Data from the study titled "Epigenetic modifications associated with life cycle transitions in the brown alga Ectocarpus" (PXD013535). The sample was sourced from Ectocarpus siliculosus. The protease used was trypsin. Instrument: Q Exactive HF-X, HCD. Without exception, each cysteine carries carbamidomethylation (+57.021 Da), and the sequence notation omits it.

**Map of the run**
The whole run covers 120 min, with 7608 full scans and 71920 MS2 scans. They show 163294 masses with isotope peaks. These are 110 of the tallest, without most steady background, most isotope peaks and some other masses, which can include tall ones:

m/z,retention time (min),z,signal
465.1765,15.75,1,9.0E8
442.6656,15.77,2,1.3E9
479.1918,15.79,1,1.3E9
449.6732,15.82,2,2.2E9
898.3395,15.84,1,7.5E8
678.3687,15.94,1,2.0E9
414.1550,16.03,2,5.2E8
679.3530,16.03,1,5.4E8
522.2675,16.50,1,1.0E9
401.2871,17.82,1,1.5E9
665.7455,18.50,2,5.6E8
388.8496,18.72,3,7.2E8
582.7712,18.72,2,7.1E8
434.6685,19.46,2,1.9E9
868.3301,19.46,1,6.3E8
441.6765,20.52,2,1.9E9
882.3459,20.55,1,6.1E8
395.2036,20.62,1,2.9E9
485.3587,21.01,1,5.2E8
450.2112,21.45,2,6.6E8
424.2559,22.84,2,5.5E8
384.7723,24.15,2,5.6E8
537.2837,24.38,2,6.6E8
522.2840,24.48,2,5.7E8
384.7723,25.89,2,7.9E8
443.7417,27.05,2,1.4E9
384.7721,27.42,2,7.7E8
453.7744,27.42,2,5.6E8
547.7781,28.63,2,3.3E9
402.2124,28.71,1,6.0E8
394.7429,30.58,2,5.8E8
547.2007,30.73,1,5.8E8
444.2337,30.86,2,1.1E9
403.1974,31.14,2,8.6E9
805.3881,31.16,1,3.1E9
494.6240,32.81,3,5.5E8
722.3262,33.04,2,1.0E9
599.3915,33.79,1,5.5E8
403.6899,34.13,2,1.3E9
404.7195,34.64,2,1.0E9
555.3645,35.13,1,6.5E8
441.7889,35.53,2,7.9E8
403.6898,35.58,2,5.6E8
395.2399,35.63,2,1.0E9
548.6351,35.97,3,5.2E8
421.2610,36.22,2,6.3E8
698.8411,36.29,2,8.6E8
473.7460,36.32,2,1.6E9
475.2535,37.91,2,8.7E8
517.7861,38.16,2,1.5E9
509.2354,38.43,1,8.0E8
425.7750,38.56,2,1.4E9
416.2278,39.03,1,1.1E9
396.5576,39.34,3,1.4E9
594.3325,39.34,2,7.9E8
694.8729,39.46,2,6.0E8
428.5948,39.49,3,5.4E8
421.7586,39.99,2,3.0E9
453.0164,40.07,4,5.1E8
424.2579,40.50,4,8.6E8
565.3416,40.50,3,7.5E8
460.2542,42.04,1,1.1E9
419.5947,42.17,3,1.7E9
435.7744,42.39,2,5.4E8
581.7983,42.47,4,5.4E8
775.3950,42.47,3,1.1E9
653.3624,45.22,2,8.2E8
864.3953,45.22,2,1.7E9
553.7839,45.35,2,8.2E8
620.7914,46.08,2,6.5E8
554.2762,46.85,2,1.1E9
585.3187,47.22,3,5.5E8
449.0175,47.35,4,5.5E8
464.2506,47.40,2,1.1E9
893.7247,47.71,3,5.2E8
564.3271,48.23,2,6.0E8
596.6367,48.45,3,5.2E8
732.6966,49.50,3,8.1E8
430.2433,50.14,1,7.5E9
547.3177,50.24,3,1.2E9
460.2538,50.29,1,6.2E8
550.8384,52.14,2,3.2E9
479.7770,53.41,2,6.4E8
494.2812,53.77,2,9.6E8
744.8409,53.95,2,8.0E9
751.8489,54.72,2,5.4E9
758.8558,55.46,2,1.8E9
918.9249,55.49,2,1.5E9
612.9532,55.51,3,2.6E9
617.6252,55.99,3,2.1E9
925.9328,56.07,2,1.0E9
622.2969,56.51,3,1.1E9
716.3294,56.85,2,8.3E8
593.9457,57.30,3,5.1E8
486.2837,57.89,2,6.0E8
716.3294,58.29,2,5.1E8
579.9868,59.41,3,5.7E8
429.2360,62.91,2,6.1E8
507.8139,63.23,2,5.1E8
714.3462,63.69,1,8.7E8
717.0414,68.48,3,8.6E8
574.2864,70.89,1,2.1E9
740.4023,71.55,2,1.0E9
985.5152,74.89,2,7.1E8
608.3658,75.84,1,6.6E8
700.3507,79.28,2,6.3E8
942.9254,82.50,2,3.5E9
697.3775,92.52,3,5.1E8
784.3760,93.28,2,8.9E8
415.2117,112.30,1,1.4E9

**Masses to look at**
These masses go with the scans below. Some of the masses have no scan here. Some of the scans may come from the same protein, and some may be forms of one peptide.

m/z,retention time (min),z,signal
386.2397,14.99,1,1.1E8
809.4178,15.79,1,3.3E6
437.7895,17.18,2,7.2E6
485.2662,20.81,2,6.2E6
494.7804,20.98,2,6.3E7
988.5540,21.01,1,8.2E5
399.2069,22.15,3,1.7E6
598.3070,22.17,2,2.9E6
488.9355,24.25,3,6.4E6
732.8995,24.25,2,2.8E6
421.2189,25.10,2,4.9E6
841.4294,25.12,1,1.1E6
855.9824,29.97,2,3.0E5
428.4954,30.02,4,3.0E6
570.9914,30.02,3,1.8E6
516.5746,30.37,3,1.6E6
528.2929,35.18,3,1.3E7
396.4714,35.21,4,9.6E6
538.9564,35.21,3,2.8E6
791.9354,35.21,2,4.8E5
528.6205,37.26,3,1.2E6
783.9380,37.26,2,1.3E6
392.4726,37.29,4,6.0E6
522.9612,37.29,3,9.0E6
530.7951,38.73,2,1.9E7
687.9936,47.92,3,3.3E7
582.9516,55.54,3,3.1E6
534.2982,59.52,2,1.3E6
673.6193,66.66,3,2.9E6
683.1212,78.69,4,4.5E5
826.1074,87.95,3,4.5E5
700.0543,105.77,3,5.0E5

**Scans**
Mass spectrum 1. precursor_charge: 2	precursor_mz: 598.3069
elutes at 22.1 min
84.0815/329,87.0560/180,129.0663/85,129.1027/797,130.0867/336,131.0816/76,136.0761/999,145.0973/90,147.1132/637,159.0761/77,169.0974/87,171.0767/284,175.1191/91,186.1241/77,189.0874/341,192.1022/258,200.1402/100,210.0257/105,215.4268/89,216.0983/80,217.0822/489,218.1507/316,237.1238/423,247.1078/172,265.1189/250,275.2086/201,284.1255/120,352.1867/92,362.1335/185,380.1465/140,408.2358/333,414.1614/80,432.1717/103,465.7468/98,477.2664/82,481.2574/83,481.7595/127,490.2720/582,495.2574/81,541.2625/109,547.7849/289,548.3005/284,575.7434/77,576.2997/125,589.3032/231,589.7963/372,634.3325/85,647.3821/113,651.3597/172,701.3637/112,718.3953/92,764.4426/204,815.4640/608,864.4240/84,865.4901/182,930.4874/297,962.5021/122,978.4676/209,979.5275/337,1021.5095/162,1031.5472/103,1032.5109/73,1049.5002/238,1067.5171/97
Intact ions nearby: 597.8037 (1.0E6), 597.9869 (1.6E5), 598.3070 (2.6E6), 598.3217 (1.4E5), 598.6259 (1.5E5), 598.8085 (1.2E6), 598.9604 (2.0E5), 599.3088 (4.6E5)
Peaks accounted for: imm. Y = 136.0761 | y1-H2O = 129.1027 | y1 = 147.1132 | y8++ = 490.2720 | b2 = 217.0822 | parent-NH3++ = 589.7963 | a2 = 189.0874 | y8 = 979.5275 | y1-NH3 = 130.0867 | imm. K-NH3 = 84.0815 | y2 = 218.1507 | y9++ = 547.7849 | b9 = 1049.5002 | parent-H2O++ = 589.3032 | b8 = 978.4676 | y6 = 764.4426 | y7 = 865.4901 | imm. N = 87.0560 | y5 = 651.3597 | a9 = 1021.5095 | y8-NH3++ = 481.7595 | y8-NH3 = 962.5021 | b6 = 701.3637 | b4 = 432.1717 | y2-H2O = 200.1402 | y5-NH3 = 634.3325 | b7 = 864.4240 | y4 = 495.2574 | b4-H2O = 414.1614 | internal NT = 216.0983
Likeliest peptide: TDNTIRYNAK [99%]

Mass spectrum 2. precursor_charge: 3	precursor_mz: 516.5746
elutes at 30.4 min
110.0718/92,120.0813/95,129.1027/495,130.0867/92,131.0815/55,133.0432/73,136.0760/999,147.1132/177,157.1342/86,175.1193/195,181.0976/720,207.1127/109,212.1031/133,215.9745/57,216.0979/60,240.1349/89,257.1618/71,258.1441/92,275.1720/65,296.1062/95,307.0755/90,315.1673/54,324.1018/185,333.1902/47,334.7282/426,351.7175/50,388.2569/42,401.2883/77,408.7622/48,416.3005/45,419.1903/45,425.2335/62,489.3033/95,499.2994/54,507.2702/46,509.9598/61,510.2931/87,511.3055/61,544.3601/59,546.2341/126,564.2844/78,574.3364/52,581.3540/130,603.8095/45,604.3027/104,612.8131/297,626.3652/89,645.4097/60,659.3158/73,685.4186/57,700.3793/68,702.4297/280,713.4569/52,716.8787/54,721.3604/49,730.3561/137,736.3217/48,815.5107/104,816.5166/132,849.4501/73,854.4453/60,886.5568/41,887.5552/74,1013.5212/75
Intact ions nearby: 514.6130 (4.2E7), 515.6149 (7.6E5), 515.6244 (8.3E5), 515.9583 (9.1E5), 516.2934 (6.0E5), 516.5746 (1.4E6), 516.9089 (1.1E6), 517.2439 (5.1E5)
Peaks accounted for: imm. Y = 136.0760 | y1-H2O = 129.1027 | y10++ = 612.8131 | b2 = 324.1018 | y1 = 147.1132 | y10-NH3++ = 604.3027 | y4 = 489.3033 | a2 = 296.1062 | imm. H = 110.0718 | y2-NH3 = 258.1441 | y1-NH3 = 130.0867 | y5 = 626.3652 | y9++ = 564.2844 | y8 = 1013.5212 | imm. C(cam) = 133.0432 | y2-H2O = 257.1618 | y2 = 275.1720 | internal PNCNIH = 736.3217 | y8++ = 507.2702 | y10-H2O++ = 603.8095 | y3 = 388.2569
Likeliest peptide: YCPNCNIHTLQK [99%]
Likely interfering peptide: KEQCLALGTQLRK (3+), giving y3 = 416.3005 | y4 = 544.3601 | b4 = 546.2341 | y5 = 645.4097 | b5 = 659.3158 | y6 = 702.4297 | b6 = 730.3561 | y7 = 815.5107

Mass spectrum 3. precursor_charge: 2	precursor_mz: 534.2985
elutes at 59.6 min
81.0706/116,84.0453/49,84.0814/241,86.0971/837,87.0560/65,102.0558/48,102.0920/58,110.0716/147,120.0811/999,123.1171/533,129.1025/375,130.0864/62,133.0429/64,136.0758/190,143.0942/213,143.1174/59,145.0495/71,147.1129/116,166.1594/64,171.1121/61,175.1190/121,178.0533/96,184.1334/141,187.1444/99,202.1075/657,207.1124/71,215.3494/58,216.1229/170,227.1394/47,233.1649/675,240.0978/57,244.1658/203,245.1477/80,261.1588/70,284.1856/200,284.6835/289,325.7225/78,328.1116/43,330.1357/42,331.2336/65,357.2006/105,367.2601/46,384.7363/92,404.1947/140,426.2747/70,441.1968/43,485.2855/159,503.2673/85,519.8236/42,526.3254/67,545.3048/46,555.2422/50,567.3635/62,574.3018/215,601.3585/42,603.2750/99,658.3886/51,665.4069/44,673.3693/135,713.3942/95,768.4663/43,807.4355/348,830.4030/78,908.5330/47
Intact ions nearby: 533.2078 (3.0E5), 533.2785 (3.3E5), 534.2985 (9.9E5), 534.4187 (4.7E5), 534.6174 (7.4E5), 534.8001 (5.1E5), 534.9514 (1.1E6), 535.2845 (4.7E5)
Peaks accounted for: imm. F = 120.0811 | imm. L/I = 86.0971 | a2 = 233.1649 | y1-H2O = 129.1025 | y8 = 807.4355 | imm. K-NH3 = 84.0814 | y1 = 147.1129 | b2 = 261.1588 | imm. N = 87.0560 | y3 = 331.2336 | y1-NH3 = 130.0864
Likeliest peptide: FIGSNAFALK [90%]
Likely interfering peptide: KFPDDINVVAVCPK (3+), giving y2 = 244.1658 | y3 = 404.1947 | y4 = 503.2673 | y5 = 574.3018 | b5 = 603.2750 | y6 = 673.3693 | b7 = 830.4030

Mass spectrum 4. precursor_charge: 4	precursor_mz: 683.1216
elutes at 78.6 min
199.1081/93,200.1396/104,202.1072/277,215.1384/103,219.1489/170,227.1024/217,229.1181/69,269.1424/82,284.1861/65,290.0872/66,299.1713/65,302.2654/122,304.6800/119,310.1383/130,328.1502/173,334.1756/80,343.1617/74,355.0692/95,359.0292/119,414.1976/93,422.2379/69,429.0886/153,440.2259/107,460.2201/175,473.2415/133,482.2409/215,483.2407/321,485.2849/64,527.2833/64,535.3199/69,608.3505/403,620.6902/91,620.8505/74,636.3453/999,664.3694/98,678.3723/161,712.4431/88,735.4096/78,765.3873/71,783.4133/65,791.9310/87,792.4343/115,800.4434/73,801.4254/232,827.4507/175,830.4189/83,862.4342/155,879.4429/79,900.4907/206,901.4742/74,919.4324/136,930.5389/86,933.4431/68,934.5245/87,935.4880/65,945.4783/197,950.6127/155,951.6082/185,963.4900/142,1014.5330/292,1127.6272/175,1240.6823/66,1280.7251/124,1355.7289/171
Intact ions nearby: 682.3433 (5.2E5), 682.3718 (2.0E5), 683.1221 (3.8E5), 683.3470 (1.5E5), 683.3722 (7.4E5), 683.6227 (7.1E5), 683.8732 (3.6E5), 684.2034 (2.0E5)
Peaks accounted for: b6 = 636.3453 | a6 = 608.3505 | y9 = 1014.5330 | y7 = 801.4254 | internal PE = 227.1024 | b9++ = 482.2409 | y8 = 900.4907 | b9-H2O = 945.4783 | y10 = 1127.6272 | y15++ = 827.4507 | internal PET = 328.1502 | y12 = 1355.7289 | y12++ = 678.3723 | b8 = 862.4342 | b9 = 963.4900 | b9-H2O++ = 473.2415 | internal PET-H2O = 310.1383 | y14++ isotope = 792.4343 | b4 = 440.2259 | y2-H2O = 200.1396 | internal TI = 215.1384 | y6 = 664.3694 | internal PE-CO = 199.1081 | internal ANID = 414.1976 | y14++ = 791.9310 | y17++ = 934.5245 | b5++ = 269.1424 | internal NID = 343.1617 | y11++ = 620.8505 | y4 = 422.2379 | internal ID = 229.1181 | y5 = 535.3199 | y11 = 1240.6823 | a9 = 935.4880 | y7-H2O = 783.4133 | internal IAN = 299.1713
Likeliest peptide: PREGPVPETIANIDLINVHELGFAK [99%]

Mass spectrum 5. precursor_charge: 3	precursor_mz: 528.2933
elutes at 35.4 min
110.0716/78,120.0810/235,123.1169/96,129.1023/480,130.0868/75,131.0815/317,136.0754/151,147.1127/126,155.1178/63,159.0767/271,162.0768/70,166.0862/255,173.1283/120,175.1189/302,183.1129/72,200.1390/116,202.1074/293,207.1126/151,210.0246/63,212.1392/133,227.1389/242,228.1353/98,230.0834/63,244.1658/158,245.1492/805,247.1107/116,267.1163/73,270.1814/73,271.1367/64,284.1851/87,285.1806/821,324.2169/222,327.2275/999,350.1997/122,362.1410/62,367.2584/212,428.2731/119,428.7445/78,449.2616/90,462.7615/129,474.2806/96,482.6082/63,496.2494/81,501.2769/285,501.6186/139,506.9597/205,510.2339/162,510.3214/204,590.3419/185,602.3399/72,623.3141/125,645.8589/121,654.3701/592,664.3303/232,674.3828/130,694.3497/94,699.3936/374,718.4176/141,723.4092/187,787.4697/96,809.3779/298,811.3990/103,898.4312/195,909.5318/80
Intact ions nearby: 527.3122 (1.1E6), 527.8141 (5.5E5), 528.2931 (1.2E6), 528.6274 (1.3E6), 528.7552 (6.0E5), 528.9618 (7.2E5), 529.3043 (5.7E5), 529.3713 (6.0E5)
Peaks accounted for: y10++ = 654.3701 | y5 = 699.3936 | y1 = 175.1189 | parent-CH4SO+++ = 506.9597 | y9++ = 590.3419 | y11++ = 718.4176 | b2-CH4SO = 212.1392 | y5++ = 350.1997 | y10-NH3++ = 645.8589 | y3 = 474.2806 | y7 = 909.5318 | y4 = 602.3399
Likeliest peptide: M(ox)KQNRPIPQWIR [99%]

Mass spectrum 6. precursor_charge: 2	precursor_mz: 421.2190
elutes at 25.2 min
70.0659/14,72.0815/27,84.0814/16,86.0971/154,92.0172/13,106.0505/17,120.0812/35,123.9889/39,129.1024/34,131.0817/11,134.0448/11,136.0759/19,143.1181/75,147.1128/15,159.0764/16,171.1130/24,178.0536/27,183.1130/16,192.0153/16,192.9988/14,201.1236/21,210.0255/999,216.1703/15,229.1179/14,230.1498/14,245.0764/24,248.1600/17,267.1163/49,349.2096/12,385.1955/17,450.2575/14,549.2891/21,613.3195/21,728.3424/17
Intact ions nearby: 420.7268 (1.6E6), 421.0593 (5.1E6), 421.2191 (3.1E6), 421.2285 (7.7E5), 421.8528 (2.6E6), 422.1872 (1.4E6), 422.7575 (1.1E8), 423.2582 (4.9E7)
Peaks accounted for: imm. L/I = 86.0971 | y1-H2O = 129.1024 | a2 = 201.1236 | y5 = 613.3195 | imm. Y = 136.0759 | y2 = 248.1600 | y6 = 728.3424 | imm. K-NH3 = 84.0814 | y1 = 147.1128 | y2-H2O = 230.1498 | y4 = 450.2575 | b2 = 229.1179 | y3 = 349.2096
Likeliest peptide: IDYTTTK [99%]

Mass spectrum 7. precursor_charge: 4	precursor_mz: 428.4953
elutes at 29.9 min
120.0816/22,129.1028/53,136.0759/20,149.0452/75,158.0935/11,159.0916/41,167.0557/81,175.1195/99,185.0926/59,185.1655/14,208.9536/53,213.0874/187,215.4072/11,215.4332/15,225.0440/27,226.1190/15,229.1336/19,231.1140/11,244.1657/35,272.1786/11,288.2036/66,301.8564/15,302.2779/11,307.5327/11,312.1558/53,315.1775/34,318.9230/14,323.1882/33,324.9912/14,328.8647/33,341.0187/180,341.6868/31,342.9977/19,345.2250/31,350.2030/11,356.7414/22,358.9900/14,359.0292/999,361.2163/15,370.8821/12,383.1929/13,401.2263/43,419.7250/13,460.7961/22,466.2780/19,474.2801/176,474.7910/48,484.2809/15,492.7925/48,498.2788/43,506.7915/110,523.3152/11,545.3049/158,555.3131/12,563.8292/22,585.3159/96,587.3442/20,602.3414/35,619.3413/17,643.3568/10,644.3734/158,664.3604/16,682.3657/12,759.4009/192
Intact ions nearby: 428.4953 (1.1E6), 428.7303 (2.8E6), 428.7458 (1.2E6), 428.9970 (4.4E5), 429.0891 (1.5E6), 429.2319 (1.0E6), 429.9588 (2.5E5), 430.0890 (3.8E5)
Relative to scan 5, this peptide measures about 128.09 Da heavier. Shared peaks include scan 5's y1, y3, y4 and y5++.
Peaks accounted for: y3 = 474.2801 | b8++ = 506.7915 | y1 = 175.1195 | y4-NH3 = 585.3159 | y2 = 288.2036 | b8-NH3++ = 498.2788 | imm. W = 159.0916 | y4 = 602.3414 | y5-NH3++ = 341.6868 | y3-NH3++ = 229.1336 | b10++ = 619.3413 | y5-NH3 = 682.3657 | b9++ = 555.3131 | y5++ = 350.2030 | y1-NH3 = 158.0935
Likeliest peptide: KM(ox)KQNRPIPQWIR [90%]

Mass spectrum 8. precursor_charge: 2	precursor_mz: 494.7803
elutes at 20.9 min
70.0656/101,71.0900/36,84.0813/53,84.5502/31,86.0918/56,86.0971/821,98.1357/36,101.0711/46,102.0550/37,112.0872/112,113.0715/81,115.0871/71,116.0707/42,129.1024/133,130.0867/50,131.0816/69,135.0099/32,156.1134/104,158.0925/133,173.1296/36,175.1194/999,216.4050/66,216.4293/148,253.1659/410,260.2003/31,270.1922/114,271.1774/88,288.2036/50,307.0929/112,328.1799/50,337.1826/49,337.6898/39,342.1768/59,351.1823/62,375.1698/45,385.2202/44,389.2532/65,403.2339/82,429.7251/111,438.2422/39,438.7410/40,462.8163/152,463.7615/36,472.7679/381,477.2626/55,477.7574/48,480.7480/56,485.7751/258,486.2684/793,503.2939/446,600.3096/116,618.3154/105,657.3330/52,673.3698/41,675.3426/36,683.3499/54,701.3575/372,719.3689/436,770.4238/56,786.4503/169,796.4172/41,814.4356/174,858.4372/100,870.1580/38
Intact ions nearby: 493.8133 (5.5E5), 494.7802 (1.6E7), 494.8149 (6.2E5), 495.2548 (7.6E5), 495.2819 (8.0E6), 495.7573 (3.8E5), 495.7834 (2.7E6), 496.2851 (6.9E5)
Peaks accounted for: y1 = 175.1194 | imm. L/I = 86.0971 | b4 = 486.2684 | y4 = 503.2939 | y6 = 719.3689 | b2-NH3 = 253.1659 | b6 = 701.3575 | parent-H2O++ = 485.7751 | b7 = 814.4356 | a7 = 786.4503 | y1-NH3 = 158.0925 | b5 = 600.3096 | b2 = 270.1922 | imm. R-NH3 = 112.0872 | y7-NH3++ = 429.7251 | y5 = 618.3154 | y7-NH3 = 858.4372 | y2-NH3 = 271.1774 | y3 = 389.2532 | b6++ = 351.1823 | b6-H2O++ = 342.1768 | b6-H2O = 683.3499 | y2 = 288.2036 | y7++ isotope = 438.7410 | y7++ = 438.2422
Likeliest peptide: LRTDNTIR [99%]

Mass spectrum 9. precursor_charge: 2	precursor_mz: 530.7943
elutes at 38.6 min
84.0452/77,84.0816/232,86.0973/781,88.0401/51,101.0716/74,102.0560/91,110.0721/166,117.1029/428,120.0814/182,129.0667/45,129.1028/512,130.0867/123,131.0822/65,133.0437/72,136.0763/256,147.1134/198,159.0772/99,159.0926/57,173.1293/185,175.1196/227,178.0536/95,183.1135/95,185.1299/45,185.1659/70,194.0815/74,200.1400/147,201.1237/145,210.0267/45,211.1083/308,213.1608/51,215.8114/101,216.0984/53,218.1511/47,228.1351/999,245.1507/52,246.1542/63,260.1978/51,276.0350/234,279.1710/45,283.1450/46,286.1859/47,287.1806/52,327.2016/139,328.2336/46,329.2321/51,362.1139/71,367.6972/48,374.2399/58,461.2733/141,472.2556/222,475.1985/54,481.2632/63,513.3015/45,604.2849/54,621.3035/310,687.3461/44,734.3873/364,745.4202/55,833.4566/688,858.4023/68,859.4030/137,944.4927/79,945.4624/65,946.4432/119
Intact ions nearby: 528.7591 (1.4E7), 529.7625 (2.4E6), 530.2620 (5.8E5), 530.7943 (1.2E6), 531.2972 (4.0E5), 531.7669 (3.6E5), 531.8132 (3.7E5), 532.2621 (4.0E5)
Peaks accounted for: b2 = 228.1351 | imm. L/I = 86.0973 | y7 = 833.4566 | y1-H2O = 129.1028 | y6 = 734.3873 | y5 = 621.3035 | b2-NH3 = 211.1083 | imm. K-NH3 = 84.0816 | y8-H2O++ = 472.2556 | y1 = 147.1134 | a2 = 200.1400 | y4 = 461.2733 | b3 = 327.2016 | y1-NH3 = 130.0867 | y8-NH3 = 944.4927 | imm. Q-NH3 = 84.0452 | imm. Q = 101.0716 | imm. C(cam) = 133.0437 | internal CSN = 362.1139 | internal VI-CO = 185.1659 | y8++ = 481.2632 | y3 = 374.2399 | internal ICSN = 475.1985 | y2 = 260.1978 | internal VI = 213.1608 | y6++ = 367.6972 | b6 = 687.3461
Likeliest peptide: VQVICSNLK [99%]

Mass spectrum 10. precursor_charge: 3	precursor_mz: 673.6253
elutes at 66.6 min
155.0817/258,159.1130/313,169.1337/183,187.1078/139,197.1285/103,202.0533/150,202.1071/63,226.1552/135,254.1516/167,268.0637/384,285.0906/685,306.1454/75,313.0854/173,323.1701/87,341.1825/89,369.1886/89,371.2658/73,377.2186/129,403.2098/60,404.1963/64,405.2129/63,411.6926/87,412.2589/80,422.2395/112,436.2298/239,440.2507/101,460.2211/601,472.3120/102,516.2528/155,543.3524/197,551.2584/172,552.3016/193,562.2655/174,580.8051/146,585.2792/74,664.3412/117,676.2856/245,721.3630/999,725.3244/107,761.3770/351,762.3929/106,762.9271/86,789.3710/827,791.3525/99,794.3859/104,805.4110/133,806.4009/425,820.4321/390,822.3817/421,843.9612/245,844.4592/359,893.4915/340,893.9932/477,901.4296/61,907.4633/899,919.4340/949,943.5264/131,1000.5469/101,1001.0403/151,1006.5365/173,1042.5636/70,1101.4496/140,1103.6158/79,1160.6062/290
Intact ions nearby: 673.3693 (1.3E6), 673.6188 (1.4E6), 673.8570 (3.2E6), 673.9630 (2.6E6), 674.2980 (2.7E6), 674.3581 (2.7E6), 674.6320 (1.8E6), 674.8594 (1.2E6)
Peaks accounted for: no assignments
Likeliest peptide: no peptide assigned

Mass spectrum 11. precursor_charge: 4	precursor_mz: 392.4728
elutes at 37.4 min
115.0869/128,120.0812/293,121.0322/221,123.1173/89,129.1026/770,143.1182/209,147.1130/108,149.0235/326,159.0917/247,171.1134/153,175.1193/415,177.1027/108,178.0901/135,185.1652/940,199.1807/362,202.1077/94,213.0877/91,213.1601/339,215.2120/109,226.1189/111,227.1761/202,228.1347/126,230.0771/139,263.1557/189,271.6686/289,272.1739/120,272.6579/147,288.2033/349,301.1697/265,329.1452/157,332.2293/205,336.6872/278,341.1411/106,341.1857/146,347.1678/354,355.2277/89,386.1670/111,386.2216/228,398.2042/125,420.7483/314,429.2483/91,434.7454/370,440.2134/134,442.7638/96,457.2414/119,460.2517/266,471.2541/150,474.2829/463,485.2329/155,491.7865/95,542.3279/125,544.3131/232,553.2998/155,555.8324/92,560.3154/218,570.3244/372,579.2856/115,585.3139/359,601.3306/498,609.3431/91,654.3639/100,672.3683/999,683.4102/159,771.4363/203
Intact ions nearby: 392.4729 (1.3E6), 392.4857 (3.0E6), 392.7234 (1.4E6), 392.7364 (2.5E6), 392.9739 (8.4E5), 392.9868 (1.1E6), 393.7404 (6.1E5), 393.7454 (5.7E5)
Compared with scan 7, this peptide measures about 144.09 Da lighter. The peaks in common include scan 7's y1, y2 and y3. Shifted by that mass, divided by the ion's charge: that scan's b8++ to 434.7454 (b7++ here).
Peaks accounted for: y3 = 474.2829 | y1 = 175.1193 | b7++ = 434.7454 | y4-NH3 = 585.3139 | y2 = 288.2033 | imm. W = 159.0917
Likeliest peptide: MKQNRPIPQWIR [90%]

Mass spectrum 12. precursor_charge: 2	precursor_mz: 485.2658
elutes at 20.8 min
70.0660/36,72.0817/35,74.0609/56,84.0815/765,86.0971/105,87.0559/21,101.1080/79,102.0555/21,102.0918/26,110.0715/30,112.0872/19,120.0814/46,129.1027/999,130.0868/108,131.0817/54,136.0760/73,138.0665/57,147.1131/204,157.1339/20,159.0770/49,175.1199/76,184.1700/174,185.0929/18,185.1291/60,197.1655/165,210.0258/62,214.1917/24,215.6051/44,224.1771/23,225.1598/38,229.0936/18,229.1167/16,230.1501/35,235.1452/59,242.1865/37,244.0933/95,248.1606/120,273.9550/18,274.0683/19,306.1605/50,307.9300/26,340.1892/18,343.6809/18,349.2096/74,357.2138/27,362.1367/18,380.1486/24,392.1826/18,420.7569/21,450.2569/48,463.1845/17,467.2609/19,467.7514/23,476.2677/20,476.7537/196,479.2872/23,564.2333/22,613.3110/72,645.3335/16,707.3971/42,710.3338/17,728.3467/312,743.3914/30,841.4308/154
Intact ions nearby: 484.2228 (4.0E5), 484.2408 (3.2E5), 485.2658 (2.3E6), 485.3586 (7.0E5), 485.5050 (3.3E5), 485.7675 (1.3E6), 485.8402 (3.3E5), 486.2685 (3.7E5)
Against scan 6, the neutral mass is about 128.09 Da heavier. Recurring here: that scan's y1, y2, y3, y4 and y6. Moved by the same mass: scan 6's b2 to 357.2138 (b3 here).
Peaks accounted for: y1-H2O = 129.1027 | imm. K-NH3 = 84.0815 | y6 = 728.3467 | y1 = 147.1131 | parent-NH3++ = 476.7537 | y7 = 841.4308 | y2 = 248.1606 | y1-NH3 = 130.0868 | imm. L/I = 86.0971 | a1 = 101.1080 | y3 = 349.2096 | imm. Y = 136.0760 | imm. T = 74.0609 | y4 = 450.2569 | b2-NH3 = 225.1598 | b2 = 242.1865 | y2-H2O = 230.1501 | b3 = 357.2138 | a2 = 214.1917 | internal DYT = 380.1486 | b2-H2O = 224.1771 | b3-NH3 = 340.1892 | internal DYT-H2O = 362.1367 | internal IDY = 392.1826 | y6-H2O = 710.3338
Likeliest peptide: KIDYTTTK [99%]

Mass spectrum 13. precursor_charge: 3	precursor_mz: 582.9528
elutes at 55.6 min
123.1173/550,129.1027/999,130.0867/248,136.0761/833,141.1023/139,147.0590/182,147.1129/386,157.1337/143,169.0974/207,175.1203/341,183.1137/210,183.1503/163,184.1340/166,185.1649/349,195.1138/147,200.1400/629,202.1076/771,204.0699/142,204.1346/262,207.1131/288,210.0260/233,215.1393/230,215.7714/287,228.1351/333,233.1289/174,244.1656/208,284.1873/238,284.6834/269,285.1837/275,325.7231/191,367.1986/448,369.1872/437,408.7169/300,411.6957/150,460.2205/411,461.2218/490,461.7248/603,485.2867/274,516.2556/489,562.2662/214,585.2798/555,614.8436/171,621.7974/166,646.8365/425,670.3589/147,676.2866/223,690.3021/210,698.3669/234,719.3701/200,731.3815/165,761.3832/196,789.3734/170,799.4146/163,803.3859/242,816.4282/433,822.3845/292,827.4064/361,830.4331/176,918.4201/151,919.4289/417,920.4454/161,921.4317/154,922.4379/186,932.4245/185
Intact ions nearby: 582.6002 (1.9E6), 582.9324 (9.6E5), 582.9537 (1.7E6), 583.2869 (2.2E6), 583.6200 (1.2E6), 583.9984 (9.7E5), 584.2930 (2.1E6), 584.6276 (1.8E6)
Peaks accounted for: no assignments
Likeliest peptide: no peptide assigned

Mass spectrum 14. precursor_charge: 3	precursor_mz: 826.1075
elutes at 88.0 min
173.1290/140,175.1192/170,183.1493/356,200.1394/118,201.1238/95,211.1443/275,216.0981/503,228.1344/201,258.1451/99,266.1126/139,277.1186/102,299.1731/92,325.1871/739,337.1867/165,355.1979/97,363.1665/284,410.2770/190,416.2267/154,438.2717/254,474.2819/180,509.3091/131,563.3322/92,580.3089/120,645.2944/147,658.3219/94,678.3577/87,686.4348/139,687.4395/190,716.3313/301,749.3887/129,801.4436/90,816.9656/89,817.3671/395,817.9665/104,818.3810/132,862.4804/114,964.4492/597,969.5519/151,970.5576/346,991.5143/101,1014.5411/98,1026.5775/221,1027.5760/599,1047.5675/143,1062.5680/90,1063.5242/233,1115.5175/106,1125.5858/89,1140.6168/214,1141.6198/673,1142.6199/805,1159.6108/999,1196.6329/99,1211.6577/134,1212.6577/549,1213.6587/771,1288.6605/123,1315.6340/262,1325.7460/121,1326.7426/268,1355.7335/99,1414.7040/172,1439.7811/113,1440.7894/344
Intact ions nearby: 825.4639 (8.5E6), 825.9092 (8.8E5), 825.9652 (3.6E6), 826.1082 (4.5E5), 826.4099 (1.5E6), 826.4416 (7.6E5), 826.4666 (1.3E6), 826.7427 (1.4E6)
Against scan 4, the neutral mass is about 253.16 Da lighter. Shared peaks include scan 4's y9, y12 and y12++.
Peaks accounted for: y19++ = 1047.5675 | b3-H2O = 266.1126 | y2-H2O = 200.1394 | y12 = 1355.7335 | y9 = 1014.5411 | y2-NH3 = 201.1238 | y12++ = 678.3577
Likeliest peptide: EGPVPETIANIDLINVHELGFAK [60%]; or none of these [40%]

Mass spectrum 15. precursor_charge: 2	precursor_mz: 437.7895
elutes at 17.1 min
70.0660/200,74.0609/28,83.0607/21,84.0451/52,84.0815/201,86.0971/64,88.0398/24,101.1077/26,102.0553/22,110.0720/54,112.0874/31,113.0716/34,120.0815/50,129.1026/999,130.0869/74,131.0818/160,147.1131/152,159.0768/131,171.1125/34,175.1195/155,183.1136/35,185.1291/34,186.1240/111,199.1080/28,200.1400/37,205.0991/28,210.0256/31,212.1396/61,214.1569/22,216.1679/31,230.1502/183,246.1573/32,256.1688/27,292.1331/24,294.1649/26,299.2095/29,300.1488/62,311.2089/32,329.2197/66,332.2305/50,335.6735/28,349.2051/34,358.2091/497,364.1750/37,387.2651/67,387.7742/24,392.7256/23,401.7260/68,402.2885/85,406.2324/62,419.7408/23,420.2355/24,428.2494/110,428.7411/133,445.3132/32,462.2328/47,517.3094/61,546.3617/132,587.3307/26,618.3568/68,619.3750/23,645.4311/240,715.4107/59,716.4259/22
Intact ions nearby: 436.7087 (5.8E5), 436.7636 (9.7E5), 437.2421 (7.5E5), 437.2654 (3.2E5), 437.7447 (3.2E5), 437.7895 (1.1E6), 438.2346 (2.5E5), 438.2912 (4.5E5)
Peaks accounted for: y1-H2O = 129.1026 | y6 = 645.4311 | imm. K-NH3 = 84.0815 | b2 = 230.1502 | y1 = 147.1131 | y5 = 546.3617 | y1-NH3 = 130.0869 | y7++ = 387.2651 | b3 = 329.2197 | imm. L/I = 86.0971 | b2-H2O = 212.1396 | y3 = 332.2305 | b3-H2O = 311.2089 | y4 = 445.3132 | internal LGK = 299.2095 | a1 = 74.0609 | imm. K = 101.1077
Likeliest peptide: TKVTLGKK [95%]

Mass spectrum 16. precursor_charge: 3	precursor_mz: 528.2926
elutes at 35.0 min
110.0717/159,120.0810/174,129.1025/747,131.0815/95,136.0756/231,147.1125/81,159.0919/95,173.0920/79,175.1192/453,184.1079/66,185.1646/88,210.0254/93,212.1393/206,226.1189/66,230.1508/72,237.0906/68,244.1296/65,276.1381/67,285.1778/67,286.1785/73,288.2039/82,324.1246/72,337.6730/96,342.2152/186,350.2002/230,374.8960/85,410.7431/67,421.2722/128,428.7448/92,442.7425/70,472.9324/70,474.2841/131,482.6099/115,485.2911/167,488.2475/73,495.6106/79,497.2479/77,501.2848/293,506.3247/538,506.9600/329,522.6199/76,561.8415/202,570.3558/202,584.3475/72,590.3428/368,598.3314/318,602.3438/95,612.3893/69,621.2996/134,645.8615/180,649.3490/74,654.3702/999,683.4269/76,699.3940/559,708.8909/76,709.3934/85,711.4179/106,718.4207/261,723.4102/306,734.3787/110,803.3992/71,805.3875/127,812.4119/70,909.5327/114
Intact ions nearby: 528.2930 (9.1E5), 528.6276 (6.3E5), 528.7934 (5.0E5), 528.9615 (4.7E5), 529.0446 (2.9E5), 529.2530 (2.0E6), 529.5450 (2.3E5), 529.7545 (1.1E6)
Same precursor as scan 5 and at about the same time. Shared peaks include scan 5's y3, y4, y5, y5++, y7, y9++, y10++ and y11++.
Peaks accounted for: y10++ = 654.3702 | y5 = 699.3940 | y1 = 175.1192 | y9++ = 590.3428 | parent-CH4SO+++ = 506.9600 | y11++ = 718.4207 | y5++ = 350.2002 | b2-CH4SO = 212.1393 | y10-NH3++ = 645.8615 | y3 = 474.2841 | y7 = 909.5327 | b5++ = 337.6730 | imm. W = 159.0919 | y4 = 602.3438 | y2 = 288.2039 | parent-NH3+++ = 522.6199 | b7++ = 442.7425 | b2 = 276.1381
Likeliest peptide: M(ox)KQNRPIPQWIR [99%]

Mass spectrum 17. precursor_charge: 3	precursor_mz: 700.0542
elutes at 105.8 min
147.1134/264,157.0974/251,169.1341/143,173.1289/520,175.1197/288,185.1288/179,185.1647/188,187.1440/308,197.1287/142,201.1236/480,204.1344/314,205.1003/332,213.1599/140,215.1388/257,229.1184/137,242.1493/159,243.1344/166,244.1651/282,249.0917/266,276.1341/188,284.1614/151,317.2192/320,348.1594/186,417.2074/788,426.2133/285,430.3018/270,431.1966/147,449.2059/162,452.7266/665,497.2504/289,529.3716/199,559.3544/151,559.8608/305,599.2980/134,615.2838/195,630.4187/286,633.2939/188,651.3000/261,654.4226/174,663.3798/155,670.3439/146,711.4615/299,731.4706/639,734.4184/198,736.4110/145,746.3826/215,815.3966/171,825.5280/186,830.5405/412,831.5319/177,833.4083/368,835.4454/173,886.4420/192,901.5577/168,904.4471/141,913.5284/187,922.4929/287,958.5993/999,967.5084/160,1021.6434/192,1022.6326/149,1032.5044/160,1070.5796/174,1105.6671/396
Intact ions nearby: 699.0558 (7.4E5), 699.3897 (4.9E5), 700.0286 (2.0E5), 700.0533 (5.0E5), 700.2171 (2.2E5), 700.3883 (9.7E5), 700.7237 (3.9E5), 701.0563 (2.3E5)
Peaks accounted for: y10 = 958.5993 | y7 = 731.4706 | y8 = 830.5405 | y11 = 1105.6671 | b8-H2O = 833.4083 | y3 = 317.2192 | y2 = 204.1344 | y6 = 630.4187 | y4 = 430.3018 | b2 = 249.0917 | y1 = 147.1134 | b6 = 651.3000 | b7-H2O = 746.3826 | y5 = 529.3716 | internal AFG = 276.1341 | b6-H2O = 633.2939 | b3 = 348.1594 | y9 = 901.5577 | b4 = 449.2059 | b3-CH4SO = 284.1614 | b4-H2O = 431.1966 | b9-H2O = 904.4471
Likeliest peptide: TM(ox)VTTTISAAFGAVTTVLLGK [99%]

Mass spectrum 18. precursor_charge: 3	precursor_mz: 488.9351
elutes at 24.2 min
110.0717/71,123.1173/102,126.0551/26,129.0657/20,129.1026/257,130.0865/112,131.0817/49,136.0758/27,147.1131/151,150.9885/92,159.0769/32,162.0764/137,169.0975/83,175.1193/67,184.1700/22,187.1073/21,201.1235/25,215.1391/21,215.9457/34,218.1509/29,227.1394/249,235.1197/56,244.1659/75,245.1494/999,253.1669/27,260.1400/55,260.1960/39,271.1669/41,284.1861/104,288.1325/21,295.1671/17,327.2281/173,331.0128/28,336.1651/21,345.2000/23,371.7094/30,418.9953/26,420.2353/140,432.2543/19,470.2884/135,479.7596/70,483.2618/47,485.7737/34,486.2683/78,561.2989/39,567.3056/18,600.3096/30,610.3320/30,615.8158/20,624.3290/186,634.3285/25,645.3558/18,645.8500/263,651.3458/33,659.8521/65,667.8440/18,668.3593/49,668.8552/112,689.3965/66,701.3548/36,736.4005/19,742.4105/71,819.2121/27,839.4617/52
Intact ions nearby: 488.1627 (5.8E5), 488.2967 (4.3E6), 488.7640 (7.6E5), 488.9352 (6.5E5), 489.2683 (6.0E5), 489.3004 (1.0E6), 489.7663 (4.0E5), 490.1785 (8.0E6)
Relative to scan 1, the neutral mass is about 269.18 Da heavier. Shared peaks include scan 1's y1, y2 and y5. Shifted by that mass: scan 1's b2 to 486.2683 (b4 here), b4 to 701.3548 (b6 here).
Peaks accounted for: y1-H2O = 129.1026 | b10++ = 624.3290 | y1 = 147.1131 | y1-NH3 = 130.0865 | b4 = 486.2683 | b11++ = 659.8521 | b4-NH3++ = 235.1197 | parent-NH3+++ = 483.2618 | b6 = 701.3548 | b8++ = 485.7737 | y5 = 651.3458 | b5 = 600.3096 | y2 = 218.1509 | b2-NH3 = 253.1669 | imm. Y = 136.0758 | y5-NH3 = 634.3285 | y2-NH3 = 201.1235 | b10-NH3++ = 615.8158 | b9++ = 567.3056 | y11-NH3++ = 667.8440
Likeliest peptide: LRTDNTIRYNAK [99%]

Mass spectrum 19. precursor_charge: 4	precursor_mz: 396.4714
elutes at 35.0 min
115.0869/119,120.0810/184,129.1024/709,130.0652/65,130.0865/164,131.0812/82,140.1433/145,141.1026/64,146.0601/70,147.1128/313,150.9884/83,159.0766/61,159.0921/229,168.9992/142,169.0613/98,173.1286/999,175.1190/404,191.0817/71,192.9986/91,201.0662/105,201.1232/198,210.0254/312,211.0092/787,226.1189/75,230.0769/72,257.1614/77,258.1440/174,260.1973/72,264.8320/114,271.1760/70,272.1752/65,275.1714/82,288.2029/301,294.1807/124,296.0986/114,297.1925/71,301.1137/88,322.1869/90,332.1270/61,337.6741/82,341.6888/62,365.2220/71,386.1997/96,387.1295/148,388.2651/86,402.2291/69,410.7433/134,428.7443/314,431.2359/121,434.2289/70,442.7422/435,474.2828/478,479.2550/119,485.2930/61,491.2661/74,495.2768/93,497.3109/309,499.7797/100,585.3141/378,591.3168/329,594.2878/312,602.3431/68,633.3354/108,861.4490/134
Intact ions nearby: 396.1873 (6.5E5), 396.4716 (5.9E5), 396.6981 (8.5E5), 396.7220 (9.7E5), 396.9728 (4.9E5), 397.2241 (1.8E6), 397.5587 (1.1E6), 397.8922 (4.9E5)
Same neutral mass as scan 16, at another charge and at about the same time. Recurring here: that scan's b5++, b7++, y1, y2, y3 and y4.
Peaks accounted for: y3 = 474.2828 | b7++ = 442.7422 | y1 = 175.1190 | y4-NH3 = 585.3141 | y2 = 288.2029 | imm. W = 159.0921 | b6++ = 386.1997 | b5++ = 337.6741 | b8++ = 491.2661 | b7-NH3++ = 434.2289 | y2-NH3 = 271.1760 | y4 = 602.3431 | y5-NH3++ = 341.6888
Likeliest peptide: M(ox)KQNRPIPQWIR [99%]

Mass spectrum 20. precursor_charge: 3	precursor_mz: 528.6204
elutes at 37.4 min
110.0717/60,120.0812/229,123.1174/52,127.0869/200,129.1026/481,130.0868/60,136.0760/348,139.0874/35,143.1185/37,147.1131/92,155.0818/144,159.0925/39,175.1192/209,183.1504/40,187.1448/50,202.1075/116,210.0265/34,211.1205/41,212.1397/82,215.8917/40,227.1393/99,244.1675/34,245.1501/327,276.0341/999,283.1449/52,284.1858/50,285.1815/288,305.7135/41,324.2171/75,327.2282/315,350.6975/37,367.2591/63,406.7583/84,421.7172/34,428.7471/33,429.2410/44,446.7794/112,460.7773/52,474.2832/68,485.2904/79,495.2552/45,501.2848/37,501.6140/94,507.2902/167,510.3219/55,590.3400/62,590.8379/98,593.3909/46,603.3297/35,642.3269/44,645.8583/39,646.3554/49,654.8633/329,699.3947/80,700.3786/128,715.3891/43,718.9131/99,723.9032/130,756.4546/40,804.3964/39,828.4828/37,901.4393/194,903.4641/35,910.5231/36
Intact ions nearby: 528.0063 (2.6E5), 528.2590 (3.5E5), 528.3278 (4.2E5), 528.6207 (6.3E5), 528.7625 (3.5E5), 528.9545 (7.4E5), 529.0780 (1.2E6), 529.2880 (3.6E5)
Compared with scan 5, this peptide measures about 0.98 Da heavier. Recurring here: scan 5's y1 and y3. Moved by the same mass, divided by the ion's charge: that scan's y4 to 603.3297, y5 to 700.3786, y5++ to 350.6975, y7 to 910.5231, y9++ to 590.8379.
Peaks accounted for: y10++ = 654.8633 | y1 = 175.1192 | parent-CH4SO+++ = 507.2902 | y5 = 700.3786 | y11++ = 718.9131 | y9++ = 590.8379 | b2-CH4SO = 212.1397 | y3 = 474.2832 | y10-NH3++ = 646.3554 | imm. W = 159.0925 | y5++ = 350.6975 | y7 = 910.5231 | y4 = 603.3297
Likeliest peptide: M(ox)KQNRPIPQ(deam)WIR [99%]

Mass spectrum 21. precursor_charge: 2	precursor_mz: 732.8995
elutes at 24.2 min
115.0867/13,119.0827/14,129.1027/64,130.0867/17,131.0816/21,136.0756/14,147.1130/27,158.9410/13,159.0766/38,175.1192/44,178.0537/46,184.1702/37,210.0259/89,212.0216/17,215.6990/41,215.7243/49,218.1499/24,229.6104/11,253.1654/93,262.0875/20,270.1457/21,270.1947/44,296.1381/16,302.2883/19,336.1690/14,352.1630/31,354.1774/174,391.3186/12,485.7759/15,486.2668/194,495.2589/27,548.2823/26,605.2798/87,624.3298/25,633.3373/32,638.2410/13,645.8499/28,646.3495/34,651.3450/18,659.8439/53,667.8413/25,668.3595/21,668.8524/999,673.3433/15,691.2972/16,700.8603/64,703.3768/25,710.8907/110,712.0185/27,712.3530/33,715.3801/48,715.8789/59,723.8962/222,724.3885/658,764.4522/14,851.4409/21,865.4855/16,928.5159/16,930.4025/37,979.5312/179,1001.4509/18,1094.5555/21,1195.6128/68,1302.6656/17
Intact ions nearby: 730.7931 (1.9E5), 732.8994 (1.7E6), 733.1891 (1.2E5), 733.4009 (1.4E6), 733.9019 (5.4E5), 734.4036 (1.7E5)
Same neutral mass as scan 18, at another charge and at about the same time. Recurring here: that scan's b4, b8++, b10++, b11++, y1, y2 and y5.
Peaks accounted for: parent-NH3++ = 724.3885 | parent-H2O++ = 723.8962 | b4 = 486.2668 | y8 = 979.5312 | b2-NH3 = 253.1654 | y10 = 1195.6128 | y1-H2O = 129.1027 | b11++ = 659.8439 | b2 = 270.1947 | y4 = 495.2589 | y1 = 147.1130 | b10++ = 624.3298 | y11-NH3++ = 667.8413 | y2 = 218.1499 | y9 = 1094.5555 | y5 = 651.3450 | y1-NH3 = 130.0867 | y7 = 865.4855 | b8++ = 485.7759 | imm. Y = 136.0756 | y6 = 764.4522
Likeliest peptide: LRTDNTIRYNAK [99%]

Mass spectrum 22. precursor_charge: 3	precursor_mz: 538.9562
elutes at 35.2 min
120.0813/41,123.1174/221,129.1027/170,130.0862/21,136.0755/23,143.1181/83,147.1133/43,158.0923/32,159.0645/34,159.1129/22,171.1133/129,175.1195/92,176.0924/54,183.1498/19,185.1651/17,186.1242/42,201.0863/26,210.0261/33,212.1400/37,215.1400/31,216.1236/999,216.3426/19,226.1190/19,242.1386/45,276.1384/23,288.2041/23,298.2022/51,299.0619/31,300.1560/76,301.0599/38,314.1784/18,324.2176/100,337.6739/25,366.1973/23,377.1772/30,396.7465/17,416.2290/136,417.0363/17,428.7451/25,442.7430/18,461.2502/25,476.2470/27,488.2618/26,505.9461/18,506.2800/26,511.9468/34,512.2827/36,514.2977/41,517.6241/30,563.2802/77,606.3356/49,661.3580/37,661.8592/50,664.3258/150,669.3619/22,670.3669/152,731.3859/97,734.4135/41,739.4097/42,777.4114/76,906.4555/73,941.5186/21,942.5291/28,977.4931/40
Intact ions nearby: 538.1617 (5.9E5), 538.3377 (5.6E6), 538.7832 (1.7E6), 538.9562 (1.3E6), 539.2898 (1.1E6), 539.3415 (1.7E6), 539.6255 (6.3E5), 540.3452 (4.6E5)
Compared with scan 5, the neutral mass is about 31.99 Da heavier. The peaks in common include scan 5's y1. Shifted by that mass, divided by the ion's charge: scan 5's y5 to 731.3859, y5++ to 366.1973, y7 to 941.5186, y9++ to 606.3356, y10++ to 670.3669.
Peaks accounted for: y10++ = 670.3669 | y5 = 731.3859 | y1 = 175.1195 | y10-NH3++ = 661.8592 | y9++ = 606.3356 | y11++ = 734.4135 | b2-CH4SO = 212.1400 | y1-NH3 = 158.0923 | parent-CH4SO+++ = 517.6241 | y3-H2O = 488.2618 | b5++ = 337.6739 | b2 = 276.1384 | y5++ = 366.1973 | y2 = 288.2041 | y7 = 941.5186 | b7++ = 442.7430
Likeliest peptide: M(ox)KQNRPIPQW(diox)IR [90%]

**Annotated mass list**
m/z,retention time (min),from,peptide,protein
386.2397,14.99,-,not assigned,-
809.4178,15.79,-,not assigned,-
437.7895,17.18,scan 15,TKVTLGKK,60S ribosomal protein L39 (D8LSX1)
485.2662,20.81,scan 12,KIDYTTTK,rpl33
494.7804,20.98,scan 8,LRTDNTIR,60S ribosomal protein L39 (D8LSX1)
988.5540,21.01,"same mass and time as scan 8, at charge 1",LRTDNTIR,60S ribosomal protein L39 (D8LSX1)
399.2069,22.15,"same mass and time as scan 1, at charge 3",TDNTIRYNAK,60S ribosomal protein L39 (D8LSX1)
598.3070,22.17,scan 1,TDNTIRYNAK,60S ribosomal protein L39 (D8LSX1)
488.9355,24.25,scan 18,LRTDNTIRYNAK,60S ribosomal protein L39 (D8LSX1)
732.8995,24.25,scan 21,LRTDNTIRYNAK,60S ribosomal protein L39 (D8LSX1)
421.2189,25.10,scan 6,IDYTTTK,rpl33
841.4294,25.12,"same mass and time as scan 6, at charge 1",IDYTTTK,rpl33
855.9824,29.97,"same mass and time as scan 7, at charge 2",KM(ox)KQNRPIPQWIR,60S ribosomal protein L39 (D8LSX1)
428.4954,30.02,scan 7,KM(ox)KQNRPIPQWIR,60S ribosomal protein L39 (D8LSX1)
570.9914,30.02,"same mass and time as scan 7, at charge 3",KM(ox)KQNRPIPQWIR,60S ribosomal protein L39 (D8LSX1)
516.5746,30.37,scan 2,YCPNCNIHTLQK,rpl33
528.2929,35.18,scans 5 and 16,M(ox)KQNRPIPQWIR,60S ribosomal protein L39 (D8LSX1)
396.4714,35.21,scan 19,M(ox)KQNRPIPQWIR,60S ribosomal protein L39 (D8LSX1)
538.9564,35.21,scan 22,M(ox)KQNRPIPQW(diox)IR,60S ribosomal protein L39 (D8LSX1)
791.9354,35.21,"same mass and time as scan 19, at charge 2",M(ox)KQNRPIPQWIR,60S ribosomal protein L39 (D8LSX1)
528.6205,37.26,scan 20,M(ox)KQNRPIPQ(deam)WIR,60S ribosomal protein L39 (D8LSX1)
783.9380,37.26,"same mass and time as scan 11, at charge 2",MKQNRPIPQWIR,60S ribosomal protein L39 (D8LSX1)
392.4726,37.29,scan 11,MKQNRPIPQWIR,60S ribosomal protein L39 (D8LSX1)
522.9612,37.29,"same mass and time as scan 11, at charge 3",MKQNRPIPQWIR,60S ribosomal protein L39 (D8LSX1)
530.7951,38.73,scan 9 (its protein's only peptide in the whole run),VQVICSNLK,Ribosomal protein (D1J734) (rests on one peptide)
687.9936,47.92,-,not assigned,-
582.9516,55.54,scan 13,not assigned,-
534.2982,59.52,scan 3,FIGSNAFALK,Ammonium transporter (D7G243)
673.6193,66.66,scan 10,not assigned,-
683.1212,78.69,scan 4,PREGPVPETIANIDLINVHELGFAK,Uncharacterized protein (D7FT84)
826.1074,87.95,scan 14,EGPVPETIANIDLINVHELGFAK (uncertain),"Uncharacterized protein (D7FT84), if the peptide is right"
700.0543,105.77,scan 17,TM(ox)VTTTISAAFGAVTTVLLGK,Ammonium transporter (D7G243)

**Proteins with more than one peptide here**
- Scans 1, 5, 7, 8, 11, 15, 16, 18, 19, 20, 21 and 22: 6 peptides of 60S ribosomal protein L39 (Esi_0077_0072, D8LSX1). These scans cover residues 9-40 of its 51 residues.
- Scans 2, 6 and 12: 3 peptides of Large ribosomal subunit protein bL33c (rpl33, D1J7B7). These scans cover residues 33-40 and 54-65 of its 68 residues.
- Scans 3 and 17: 2 peptides of Ammonium transporter (Esi_0464_0009, D7G243). These scans cover residues 99-108 and 274-294 of its 467 residues.